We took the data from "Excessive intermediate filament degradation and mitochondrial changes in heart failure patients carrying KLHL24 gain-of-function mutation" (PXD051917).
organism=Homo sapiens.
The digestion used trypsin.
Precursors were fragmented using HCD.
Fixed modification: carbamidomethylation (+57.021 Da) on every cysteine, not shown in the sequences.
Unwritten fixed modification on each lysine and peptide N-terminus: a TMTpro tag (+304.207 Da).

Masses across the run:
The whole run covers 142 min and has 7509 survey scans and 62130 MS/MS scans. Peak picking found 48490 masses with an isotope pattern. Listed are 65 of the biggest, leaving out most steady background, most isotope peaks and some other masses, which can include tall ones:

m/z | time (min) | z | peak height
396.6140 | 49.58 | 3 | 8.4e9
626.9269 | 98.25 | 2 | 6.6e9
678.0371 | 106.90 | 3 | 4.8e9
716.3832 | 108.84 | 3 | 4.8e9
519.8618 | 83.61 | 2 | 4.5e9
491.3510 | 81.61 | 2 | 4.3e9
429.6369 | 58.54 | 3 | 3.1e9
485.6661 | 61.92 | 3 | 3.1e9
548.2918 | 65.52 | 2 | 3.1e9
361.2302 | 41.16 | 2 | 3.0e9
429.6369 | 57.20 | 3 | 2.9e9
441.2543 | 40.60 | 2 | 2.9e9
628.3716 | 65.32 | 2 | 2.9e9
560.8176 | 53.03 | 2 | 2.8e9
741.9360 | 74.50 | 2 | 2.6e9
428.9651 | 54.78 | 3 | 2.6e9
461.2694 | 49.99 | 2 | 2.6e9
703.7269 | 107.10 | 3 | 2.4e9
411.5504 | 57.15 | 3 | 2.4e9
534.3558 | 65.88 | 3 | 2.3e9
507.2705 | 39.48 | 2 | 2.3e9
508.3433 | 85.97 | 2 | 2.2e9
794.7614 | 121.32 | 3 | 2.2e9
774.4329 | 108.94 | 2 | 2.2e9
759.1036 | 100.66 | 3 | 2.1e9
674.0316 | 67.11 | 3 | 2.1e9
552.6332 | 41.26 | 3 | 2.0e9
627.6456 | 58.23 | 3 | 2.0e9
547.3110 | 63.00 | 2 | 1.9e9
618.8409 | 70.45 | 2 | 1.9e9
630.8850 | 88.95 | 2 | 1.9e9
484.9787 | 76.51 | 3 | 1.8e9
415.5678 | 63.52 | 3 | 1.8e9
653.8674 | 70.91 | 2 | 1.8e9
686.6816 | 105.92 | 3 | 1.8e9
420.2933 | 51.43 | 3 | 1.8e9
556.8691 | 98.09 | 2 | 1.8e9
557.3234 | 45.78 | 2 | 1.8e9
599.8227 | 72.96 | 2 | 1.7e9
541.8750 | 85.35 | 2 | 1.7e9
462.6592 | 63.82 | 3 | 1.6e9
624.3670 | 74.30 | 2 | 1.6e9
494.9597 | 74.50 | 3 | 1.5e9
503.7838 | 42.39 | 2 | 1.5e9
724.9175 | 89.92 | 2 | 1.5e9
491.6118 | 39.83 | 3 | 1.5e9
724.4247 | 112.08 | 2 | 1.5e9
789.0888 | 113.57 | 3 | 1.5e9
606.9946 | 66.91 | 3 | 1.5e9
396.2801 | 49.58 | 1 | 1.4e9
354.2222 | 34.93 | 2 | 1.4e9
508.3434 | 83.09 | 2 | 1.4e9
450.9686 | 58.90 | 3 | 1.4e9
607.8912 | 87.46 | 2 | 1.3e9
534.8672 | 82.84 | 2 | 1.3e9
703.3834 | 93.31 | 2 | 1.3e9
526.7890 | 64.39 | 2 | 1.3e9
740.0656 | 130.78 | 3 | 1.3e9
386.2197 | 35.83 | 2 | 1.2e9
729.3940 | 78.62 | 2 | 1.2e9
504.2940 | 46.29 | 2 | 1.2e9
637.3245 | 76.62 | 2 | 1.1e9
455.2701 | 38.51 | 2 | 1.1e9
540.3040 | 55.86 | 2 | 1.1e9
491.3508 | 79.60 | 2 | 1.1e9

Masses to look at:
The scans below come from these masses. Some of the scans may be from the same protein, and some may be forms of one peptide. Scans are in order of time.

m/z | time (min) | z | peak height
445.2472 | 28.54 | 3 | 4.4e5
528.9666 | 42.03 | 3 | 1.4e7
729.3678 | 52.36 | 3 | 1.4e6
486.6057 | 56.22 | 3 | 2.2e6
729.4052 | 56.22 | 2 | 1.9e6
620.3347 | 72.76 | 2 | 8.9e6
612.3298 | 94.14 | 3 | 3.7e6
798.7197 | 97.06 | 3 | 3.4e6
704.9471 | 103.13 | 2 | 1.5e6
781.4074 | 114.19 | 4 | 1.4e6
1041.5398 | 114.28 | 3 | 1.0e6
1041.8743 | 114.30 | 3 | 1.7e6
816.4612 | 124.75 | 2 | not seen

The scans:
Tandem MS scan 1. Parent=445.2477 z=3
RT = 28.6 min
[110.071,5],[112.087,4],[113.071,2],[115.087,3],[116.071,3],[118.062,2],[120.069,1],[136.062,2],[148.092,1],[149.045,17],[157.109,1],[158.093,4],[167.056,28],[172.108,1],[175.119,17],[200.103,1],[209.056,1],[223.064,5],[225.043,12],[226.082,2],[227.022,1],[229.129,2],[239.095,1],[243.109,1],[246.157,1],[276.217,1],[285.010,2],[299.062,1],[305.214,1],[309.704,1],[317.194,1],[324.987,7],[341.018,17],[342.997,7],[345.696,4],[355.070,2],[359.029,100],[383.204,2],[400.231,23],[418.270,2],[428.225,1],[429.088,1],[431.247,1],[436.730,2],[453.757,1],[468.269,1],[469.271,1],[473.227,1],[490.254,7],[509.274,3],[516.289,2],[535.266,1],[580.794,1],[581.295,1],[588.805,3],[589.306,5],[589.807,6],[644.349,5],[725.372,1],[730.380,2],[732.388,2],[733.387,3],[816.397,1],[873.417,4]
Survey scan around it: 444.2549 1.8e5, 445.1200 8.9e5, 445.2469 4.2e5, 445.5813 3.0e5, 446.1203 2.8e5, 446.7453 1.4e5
Sequence: RGGDGAAQAAR
Assignment confidence: 0.90
Source protein: Syncoilin (SYNC, Q9H7C4)
Explained peaks: imm. R-17 112.087, y1-18 157.109, y1-17 158.093, y1 175.119, y2-17 229.129, y2 246.157, intact tag 305.214, y3 317.194, b4^2+ 345.696, y4-17 428.225, b7-17^2+ 436.730, b8^2+ 509.274, y5 516.289, y7 644.349, b5-17 730.380, y9 816.397, y10 873.417

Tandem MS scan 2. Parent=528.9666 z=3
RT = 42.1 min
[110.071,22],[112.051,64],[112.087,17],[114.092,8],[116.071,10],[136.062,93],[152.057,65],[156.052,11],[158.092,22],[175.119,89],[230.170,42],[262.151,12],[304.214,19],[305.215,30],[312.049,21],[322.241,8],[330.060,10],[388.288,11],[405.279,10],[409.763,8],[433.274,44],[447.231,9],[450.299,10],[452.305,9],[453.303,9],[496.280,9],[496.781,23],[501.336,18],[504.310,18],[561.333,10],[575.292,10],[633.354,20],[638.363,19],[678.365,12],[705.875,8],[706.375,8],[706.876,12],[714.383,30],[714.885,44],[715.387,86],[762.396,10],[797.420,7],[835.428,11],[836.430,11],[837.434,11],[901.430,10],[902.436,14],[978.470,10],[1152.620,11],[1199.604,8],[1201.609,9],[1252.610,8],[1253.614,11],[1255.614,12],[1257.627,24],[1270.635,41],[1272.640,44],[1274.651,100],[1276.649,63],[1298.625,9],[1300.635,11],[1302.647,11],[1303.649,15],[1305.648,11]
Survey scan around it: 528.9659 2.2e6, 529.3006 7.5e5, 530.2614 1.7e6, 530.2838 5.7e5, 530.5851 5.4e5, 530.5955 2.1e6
Sequence: QAEESEKR
Assignment confidence: 0.99
Source protein: Glutamyl-tRNA(Gln) amidotransferase subunit A, mitochondrial (QRSL1, Q9H0R6)
Explained peaks: imm. R-17 112.087, y1-17 158.092, y1 175.119, y2^2+ 304.214, intact tag 305.215, a1 405.279, b1 433.274, b2 504.310, b3 633.354, b4 762.396, b6 978.470, y7 1152.620

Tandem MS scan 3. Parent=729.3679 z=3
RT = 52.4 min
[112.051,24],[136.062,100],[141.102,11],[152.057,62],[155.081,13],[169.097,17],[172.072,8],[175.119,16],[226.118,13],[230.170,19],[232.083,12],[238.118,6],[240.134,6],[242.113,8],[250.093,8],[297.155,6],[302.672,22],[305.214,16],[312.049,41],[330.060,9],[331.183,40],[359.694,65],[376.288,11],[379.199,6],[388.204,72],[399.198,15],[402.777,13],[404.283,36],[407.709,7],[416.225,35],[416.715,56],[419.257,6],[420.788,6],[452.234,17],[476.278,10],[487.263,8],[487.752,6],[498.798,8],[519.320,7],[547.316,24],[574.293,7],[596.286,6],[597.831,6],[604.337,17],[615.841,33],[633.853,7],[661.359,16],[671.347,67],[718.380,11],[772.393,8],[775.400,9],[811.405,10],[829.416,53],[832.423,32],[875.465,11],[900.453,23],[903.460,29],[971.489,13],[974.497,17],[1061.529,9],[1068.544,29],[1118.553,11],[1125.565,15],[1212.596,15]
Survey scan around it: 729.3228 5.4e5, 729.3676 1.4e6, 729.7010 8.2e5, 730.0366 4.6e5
Sequence: GGGAGGGGGAASGPAAGTPSAPGSR
Assignment confidence: 0.99
Source protein: Y-box-binding protein 2 (YBX2, Q9Y2T7)
Explained peaks: int GGG 172.072, y1 175.119, int GPA 226.118, int PAA 240.134, int SGP 242.113, int GPAA 297.155, intact tag 305.214, y4-17 399.198, y4 416.225, b2 419.257, b3 476.278, y5 487.263, a4 519.320, b4 547.316, y6 574.293, b5 604.337, b6 661.359, y7 671.347, b7 718.380, y8 772.393, b8 775.400, y9-18 811.405, y9 829.416, b9 832.423, a10 875.465, y10 900.453, b10 903.460, y11 971.489, b11 974.497, b12 1061.529, y12 1068.544, b13 1118.553, y13 1125.565, y14 1212.596

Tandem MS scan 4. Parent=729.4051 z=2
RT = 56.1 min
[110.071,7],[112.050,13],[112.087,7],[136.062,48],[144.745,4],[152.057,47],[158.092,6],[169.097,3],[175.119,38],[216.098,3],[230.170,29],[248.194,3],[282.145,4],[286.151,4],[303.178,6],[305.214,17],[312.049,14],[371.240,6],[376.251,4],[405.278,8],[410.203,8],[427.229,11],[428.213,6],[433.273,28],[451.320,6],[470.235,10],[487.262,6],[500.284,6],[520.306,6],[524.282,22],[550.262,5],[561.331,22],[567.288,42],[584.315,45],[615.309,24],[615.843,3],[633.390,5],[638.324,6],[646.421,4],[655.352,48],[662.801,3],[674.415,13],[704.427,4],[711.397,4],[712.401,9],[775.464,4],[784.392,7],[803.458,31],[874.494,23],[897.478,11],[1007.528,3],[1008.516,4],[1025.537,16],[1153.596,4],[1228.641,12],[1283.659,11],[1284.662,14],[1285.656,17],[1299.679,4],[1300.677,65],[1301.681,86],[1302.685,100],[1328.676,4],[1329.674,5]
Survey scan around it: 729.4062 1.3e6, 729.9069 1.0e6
Sequence: QQLEAPPSQR
Assignment confidence: 0.99
Source protein: Syncoilin (SYNC, Q9H7C4)
Explained peaks: imm. R-17 112.087, y1-17 158.092, y1 175.119, int PPS 282.145, y2-17 286.151, y2 303.178, intact tag 305.214, a1 405.278, int PPSQ 410.203, b1 433.273, y4-17 470.235, y4 487.262, b2 561.331, y5-17 567.288, y5 584.315, y6-17 638.324, a3 646.421, y6 655.352, b3 674.415, a4 775.464, y7 784.392, b4 803.458, b5 874.494, y8 897.478, y9-18 1007.528, y9-17 1008.516, y9 1025.537

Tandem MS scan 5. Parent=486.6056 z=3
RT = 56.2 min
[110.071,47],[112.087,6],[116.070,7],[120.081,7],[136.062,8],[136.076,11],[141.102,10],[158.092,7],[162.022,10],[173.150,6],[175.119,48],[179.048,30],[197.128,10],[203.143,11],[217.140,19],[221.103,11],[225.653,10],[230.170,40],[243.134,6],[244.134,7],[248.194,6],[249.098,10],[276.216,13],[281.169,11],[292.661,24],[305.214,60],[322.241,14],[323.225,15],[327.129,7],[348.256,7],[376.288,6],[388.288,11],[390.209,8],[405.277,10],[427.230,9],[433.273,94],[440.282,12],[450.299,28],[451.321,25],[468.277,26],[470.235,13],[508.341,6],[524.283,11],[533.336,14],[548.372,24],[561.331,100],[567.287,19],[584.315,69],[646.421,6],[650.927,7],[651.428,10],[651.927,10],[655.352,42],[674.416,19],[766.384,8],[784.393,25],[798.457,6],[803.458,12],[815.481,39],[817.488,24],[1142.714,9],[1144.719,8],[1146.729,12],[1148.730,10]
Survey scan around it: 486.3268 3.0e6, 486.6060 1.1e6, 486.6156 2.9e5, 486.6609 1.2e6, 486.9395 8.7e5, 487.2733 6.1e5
Same neutral mass as scan 4, at another charge and at about the same time. Recurring here: that scan's b1, b2, b3, b4, y1, y5, y6 and y7.
Sequence: QQLEAPPSQR
Assignment confidence: 0.99
Source protein: Syncoilin (SYNC, Q9H7C4)
Explained peaks: imm. R-17 112.087, y1-17 158.092, y1 175.119, int LE 243.134, y4^2+ 244.134, y5^2+ 292.661, intact tag 305.214, y3 390.209, a1 405.277, b1 433.273, y4-17 470.235, a2 533.336, b2 561.331, y5-17 567.287, y5 584.315, a3 646.421, y6 655.352, b3 674.416, y7-18 766.384, y7 784.393, b4 803.458

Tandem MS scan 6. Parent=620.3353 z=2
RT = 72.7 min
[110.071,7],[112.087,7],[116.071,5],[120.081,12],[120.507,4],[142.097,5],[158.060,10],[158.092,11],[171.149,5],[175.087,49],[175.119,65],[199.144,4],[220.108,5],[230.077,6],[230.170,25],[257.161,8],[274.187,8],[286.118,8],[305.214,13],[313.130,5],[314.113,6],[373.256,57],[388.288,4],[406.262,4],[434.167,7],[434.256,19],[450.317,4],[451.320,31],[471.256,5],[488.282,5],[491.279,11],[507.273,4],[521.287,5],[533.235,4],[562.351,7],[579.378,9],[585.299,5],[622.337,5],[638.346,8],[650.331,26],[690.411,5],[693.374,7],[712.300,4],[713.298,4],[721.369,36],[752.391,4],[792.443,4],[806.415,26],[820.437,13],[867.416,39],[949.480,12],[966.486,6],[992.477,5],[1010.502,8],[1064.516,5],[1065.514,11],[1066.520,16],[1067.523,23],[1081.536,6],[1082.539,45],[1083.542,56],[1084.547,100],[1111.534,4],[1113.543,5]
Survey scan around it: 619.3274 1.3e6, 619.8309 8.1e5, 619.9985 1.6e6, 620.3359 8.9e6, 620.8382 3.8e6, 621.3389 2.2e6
Sequence: EGFNDVVR
Assignment confidence: 0.99
Source protein: Glutamyl-tRNA(Gln) amidotransferase subunit A, mitochondrial (QRSL1, Q9H0R6)
Explained peaks: imm. R-17 112.087, imm. F 120.081, y1-17 158.092, y1 175.119, y2-17 257.161, y2 274.187, intact tag 305.214, y3 373.256, a1 406.262, int GFND 434.167, b1 434.256, y4-17 471.256, y4 488.282, b2 491.279, y5-17 585.299, b3 638.346, b4 752.391, y7 806.415, b5 867.416, b6 966.486

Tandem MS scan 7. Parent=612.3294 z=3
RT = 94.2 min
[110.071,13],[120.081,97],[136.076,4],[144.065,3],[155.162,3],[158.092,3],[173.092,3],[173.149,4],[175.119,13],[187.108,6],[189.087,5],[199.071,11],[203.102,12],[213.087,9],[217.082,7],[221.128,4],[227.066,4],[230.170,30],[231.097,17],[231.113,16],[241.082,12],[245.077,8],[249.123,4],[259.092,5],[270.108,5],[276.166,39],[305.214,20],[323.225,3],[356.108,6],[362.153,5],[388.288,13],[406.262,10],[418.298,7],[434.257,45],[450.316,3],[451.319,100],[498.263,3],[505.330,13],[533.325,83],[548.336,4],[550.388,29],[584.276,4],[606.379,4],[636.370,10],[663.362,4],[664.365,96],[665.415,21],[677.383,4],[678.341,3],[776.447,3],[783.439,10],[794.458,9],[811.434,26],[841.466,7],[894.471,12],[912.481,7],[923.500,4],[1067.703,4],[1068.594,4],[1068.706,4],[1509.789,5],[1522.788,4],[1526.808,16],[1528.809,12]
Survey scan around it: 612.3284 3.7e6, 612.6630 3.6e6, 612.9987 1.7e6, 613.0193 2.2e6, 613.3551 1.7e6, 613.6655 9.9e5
Sequence: EVMFTEEDVK
Assignment confidence: 0.99
Source protein: Ribosomal protein S6 kinase alpha-3 (RPS6KA3, P51812) (or a close relative)
Explained peaks: imm. F 120.081, int TE-28 203.102, int TE-18 213.087, int ED-28 217.082, int FT-28 221.128, int ED-18 227.066, int TE 231.097, int FT-18 231.113, int EE-18 241.082, int ED 245.077, int FT 249.123, int EE 259.092, intact tag 305.214, a1 406.262, b1 434.257, y1 451.319, a2 505.330, b2 533.325, y2 550.388, a3 636.370, b3 664.365, y3 665.415, y4-18 776.447, a4 783.439, y4 794.458, b4 811.434, b5-18 894.471, b5 912.481, y5 923.500

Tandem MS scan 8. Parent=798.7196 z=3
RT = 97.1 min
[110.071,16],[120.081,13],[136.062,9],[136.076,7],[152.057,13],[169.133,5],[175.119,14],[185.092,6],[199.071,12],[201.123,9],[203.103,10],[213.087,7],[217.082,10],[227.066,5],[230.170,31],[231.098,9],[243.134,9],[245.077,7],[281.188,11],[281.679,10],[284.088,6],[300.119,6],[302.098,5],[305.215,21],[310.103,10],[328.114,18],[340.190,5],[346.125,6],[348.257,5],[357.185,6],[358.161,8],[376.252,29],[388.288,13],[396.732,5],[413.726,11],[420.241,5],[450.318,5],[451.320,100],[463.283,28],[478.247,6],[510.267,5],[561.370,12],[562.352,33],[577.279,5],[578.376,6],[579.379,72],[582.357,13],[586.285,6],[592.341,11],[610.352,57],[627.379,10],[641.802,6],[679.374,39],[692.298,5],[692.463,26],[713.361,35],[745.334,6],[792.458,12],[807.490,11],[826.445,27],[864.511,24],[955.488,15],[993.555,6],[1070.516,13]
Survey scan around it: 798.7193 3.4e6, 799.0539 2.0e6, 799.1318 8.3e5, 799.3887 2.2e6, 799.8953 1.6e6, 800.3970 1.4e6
Sequence: no peptide assigned

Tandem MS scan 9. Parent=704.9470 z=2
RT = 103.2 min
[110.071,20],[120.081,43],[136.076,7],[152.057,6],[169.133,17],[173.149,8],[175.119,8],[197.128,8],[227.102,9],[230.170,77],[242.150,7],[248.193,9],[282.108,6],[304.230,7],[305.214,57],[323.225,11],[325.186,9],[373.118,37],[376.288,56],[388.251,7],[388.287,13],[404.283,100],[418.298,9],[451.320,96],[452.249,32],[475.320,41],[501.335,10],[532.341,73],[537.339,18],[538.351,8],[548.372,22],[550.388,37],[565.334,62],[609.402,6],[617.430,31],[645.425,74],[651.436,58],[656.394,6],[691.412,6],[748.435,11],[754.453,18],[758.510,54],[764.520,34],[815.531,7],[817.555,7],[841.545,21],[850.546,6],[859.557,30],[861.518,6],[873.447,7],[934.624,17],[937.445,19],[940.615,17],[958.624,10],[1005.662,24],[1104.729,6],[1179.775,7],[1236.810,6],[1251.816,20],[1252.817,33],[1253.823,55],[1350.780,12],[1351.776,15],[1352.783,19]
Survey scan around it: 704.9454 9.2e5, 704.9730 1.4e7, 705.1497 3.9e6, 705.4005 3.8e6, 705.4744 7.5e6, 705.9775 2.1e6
Sequence: LCIGIPK
Assignment confidence: 0.90
Source protein: Glutamyl-tRNA(Gln) amidotransferase subunit A, mitochondrial (QRSL1, Q9H0R6)
Explained peaks: intact tag 305.214, b1 418.298, y1 451.320, y2 548.372, b3 691.412, b4 748.435, b5 861.518
Further peaks fit a co-eluting peptide: VAGILTVK [z=2] - b2 475.320, b3 532.341, y2 550.388, b4 645.425, y3 651.436, b5 758.510, y4 764.520, b6 859.557, y6 934.624, b7 958.624, y7 1005.662

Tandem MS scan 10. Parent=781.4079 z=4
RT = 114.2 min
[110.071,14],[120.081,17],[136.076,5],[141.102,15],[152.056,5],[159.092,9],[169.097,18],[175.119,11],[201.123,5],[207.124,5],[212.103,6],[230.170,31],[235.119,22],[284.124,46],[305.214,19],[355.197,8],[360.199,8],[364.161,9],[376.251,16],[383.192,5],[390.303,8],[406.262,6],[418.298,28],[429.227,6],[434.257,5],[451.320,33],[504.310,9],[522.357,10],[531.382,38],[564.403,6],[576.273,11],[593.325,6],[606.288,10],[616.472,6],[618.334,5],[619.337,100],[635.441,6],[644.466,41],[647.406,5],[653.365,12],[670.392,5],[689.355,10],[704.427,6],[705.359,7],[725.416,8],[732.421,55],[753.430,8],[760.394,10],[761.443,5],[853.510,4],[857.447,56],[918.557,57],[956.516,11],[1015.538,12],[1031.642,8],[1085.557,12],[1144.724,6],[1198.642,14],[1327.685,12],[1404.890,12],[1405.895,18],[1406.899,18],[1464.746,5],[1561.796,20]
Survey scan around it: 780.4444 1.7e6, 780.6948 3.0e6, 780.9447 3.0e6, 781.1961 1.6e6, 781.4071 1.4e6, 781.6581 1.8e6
Sequence: AQDLPADVQTAFPHELEVPALSEGQR
Assignment confidence: 0.99
Source protein: Peroxisomal ATPase PEX6 (PEX6, Q13608)
Explained peaks: imm. H 110.071, imm. F 120.081, int PA-28 141.102, int PA 169.097, y1 175.119, int LS 201.123, int PH-28 207.124, int PH 235.119, int PAD 284.124, intact tag 305.214, y3 360.199, int PHE 364.161, b1 376.251, int PADV 383.192, y8^2+ 429.227, b2 504.310, y5 576.273, int PHELE 606.288, b3 619.337, y6 689.355, a4 704.427, int PHELEV 705.359, b4 732.421, y7 760.394, y8 857.447, y9 956.516, b7 1015.538, y10 1085.557, y11 1198.642, y12 1327.685, y13 1464.746

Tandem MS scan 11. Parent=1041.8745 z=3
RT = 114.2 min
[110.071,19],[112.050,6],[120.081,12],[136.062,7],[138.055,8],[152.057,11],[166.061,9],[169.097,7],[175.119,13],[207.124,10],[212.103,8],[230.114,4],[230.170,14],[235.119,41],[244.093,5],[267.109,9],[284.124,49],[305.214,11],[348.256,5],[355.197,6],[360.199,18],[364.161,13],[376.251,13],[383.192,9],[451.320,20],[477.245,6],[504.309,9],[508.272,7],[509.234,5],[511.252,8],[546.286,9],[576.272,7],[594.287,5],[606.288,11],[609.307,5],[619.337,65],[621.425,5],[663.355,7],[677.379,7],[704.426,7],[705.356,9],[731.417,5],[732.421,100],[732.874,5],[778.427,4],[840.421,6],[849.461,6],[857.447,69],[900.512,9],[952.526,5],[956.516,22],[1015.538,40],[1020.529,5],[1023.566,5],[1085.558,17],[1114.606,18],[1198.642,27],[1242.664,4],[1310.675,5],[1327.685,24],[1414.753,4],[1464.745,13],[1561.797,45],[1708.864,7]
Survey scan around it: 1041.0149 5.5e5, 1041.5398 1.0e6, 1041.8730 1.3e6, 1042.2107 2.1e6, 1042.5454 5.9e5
Sequence: AQDLPADVQTAFPHELEVPALSEGQR picked at isotope +1
Assignment confidence: 0.99
Source protein: Peroxisomal ATPase PEX6 (PEX6, Q13608)
Explained peaks: imm. H 110.071, imm. F 120.081, int PA 169.097, y1 175.119, int PH-28 207.124, int QT-18 212.103, int QT 230.114, int PH 235.119, int QD 244.093, int HE 267.109, int PAD 284.124, intact tag 305.214, a1 348.256, y3 360.199, int PHE 364.161, b1 376.251, int PADV 383.192, int PHEL 477.245, b2 504.309, int HELE 509.234, int PADVQ 511.252, y5 576.272, int PHELE 606.288, b3 619.337, a4 704.426, int PHELEV 705.356, b4 732.421, y13^2+ 732.874, y8-17 840.421, y8 857.447, b6 900.512, y9 956.516, b7 1015.538, y10 1085.558, b8 1114.606, y11 1198.642, b9 1242.664, y12 1327.685, b11 1414.753, y13 1464.745, prec^2+ 1561.797, y15 1708.864

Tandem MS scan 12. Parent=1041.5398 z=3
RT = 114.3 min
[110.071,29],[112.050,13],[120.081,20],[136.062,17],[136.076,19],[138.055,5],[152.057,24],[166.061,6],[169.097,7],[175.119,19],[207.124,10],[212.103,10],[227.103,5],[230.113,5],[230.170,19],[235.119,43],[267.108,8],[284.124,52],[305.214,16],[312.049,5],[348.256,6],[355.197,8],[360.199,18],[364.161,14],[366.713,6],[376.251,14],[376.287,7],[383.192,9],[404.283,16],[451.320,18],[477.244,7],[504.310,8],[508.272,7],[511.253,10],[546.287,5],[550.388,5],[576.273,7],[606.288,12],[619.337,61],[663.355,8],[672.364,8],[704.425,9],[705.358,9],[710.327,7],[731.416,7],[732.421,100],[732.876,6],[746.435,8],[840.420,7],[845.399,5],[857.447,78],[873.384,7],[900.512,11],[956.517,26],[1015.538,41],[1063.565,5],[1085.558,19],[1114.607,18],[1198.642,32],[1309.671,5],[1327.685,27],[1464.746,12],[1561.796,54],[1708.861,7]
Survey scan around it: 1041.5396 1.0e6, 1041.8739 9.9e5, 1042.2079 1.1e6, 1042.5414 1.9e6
The same neutral mass as scan 10, in a different charge state and at about the same time. Shared peaks include that scan's y3, y5, y8, y9, y10, y11, y12 and y13.
Sequence: AQDLPADVQTAFPHELEVPALSEGQR
Assignment confidence: 0.99
Source protein: Peroxisomal ATPase PEX6 (PEX6, Q13608)
Explained peaks: imm. H 110.071, imm. F 120.081, int PA 169.097, y1 175.119, int PH-28 207.124, int QT-18 212.103, int QT 230.113, int PH 235.119, int HE 267.108, int PAD 284.124, intact tag 305.214, a1 348.256, y3 360.199, int PHE 364.161, b1 376.251, int PADV 383.192, int PHEL 477.244, b2 504.310, int PADVQ 511.253, y5 576.273, int PHELE 606.288, b3 619.337, a4 704.425, int PHELEV 705.358, b4 732.421, y13^2+ 732.876, y8-17 840.420, y8 857.447, b6 900.512, y9 956.517, b7 1015.538, y10 1085.558, b8 1114.607, y11 1198.642, y12-18 1309.671, y12 1327.685, y13 1464.746, prec^2+ 1561.796, y15 1708.861

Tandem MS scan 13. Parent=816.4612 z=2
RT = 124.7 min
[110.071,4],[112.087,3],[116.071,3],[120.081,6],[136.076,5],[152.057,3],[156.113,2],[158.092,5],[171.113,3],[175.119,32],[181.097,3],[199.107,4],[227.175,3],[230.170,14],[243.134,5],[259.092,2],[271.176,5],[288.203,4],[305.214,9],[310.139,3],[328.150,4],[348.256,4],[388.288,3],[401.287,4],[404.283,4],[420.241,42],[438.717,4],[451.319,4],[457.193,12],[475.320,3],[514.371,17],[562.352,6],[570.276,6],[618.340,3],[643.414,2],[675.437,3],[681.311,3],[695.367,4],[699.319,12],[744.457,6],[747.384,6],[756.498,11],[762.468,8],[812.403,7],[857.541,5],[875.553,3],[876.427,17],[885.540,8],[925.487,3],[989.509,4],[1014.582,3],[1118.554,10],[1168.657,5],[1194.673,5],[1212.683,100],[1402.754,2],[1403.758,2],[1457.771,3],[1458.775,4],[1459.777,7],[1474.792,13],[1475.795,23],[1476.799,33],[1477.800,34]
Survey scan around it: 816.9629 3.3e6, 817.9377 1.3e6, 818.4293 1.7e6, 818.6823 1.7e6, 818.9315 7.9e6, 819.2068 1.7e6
Sequence: DPTEEIEILLR
Assignment confidence: 0.99
Source protein: Ribosomal protein S6 kinase alpha-3 (RPS6KA3, P51812)
Explained peaks: imm. R-17 112.087, y1-17 158.092, int PT-28 171.113, y1 175.119, int PT-18 181.097, int PT 199.107, int IL 227.175, int EI 243.134, int EE 259.092, y2-17 271.176, y2 288.203, intact tag 305.214, int PTE-18 310.139, int PTE 328.150, y3 401.287, b1 420.241, int PTEE 457.193, y4 514.371, int PTEEI 570.276, b3 618.340, y5 643.414, int PTEEIE 699.319, b4 747.384, y6 756.498, b5 876.427, y7 885.540, b6 989.509, y8 1014.582, b7 1118.554, y10-18 1194.673, y10 1212.683

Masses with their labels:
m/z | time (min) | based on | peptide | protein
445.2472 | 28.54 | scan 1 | RGGDGAAQAAR | SYNC
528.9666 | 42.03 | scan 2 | QAEESEKR | QRSL1
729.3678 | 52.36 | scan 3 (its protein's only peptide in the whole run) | GGGAGGGGGAASGPAAGTPSAPGSR | YBX2 (rests on one peptide)
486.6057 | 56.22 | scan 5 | QQLEAPPSQR | SYNC
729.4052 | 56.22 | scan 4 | QQLEAPPSQR | SYNC
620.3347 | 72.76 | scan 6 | EGFNDVVR | QRSL1
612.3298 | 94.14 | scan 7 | EVMFTEEDVK | RPS6KA3 (or a close relative)
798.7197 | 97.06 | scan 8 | unlabelled | -
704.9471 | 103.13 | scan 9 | LCIGIPK | QRSL1
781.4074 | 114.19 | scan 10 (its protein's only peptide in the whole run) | AQDLPADVQTAFPHELEVPALSEGQR | PEX6 (rests on one peptide)
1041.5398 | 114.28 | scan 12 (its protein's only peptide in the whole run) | AQDLPADVQTAFPHELEVPALSEGQR | PEX6 (rests on one peptide)
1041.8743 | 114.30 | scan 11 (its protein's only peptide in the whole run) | AQDLPADVQTAFPHELEVPALSEGQR picked at isotope +1 | PEX6 (rests on one peptide)
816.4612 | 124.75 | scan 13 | DPTEEIEILLR | RPS6KA3

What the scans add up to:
- Scans 1, 4 and 5: 2 peptides of Syncoilin (SYNC, Q9H7C4). These scans cover residues 8-18 and 304-313 of its 482 residues.
- Scans 2, 6 and 9: 3 peptides of Glutamyl-tRNA(Gln) amidotransferase subunit A, mitochondrial (QRSL1, Q9H0R6). These scans cover residues 51-58, 277-283 and 367-374 of its 528 residues.
- Scans 7 and 13: 2 peptides of Ribosomal protein S6 kinase alpha-3 (RPS6KA3, P51812). These scans cover residues 162-171 and 459-469 of its 740 residues. 1 of the peptides could also come from a close relative.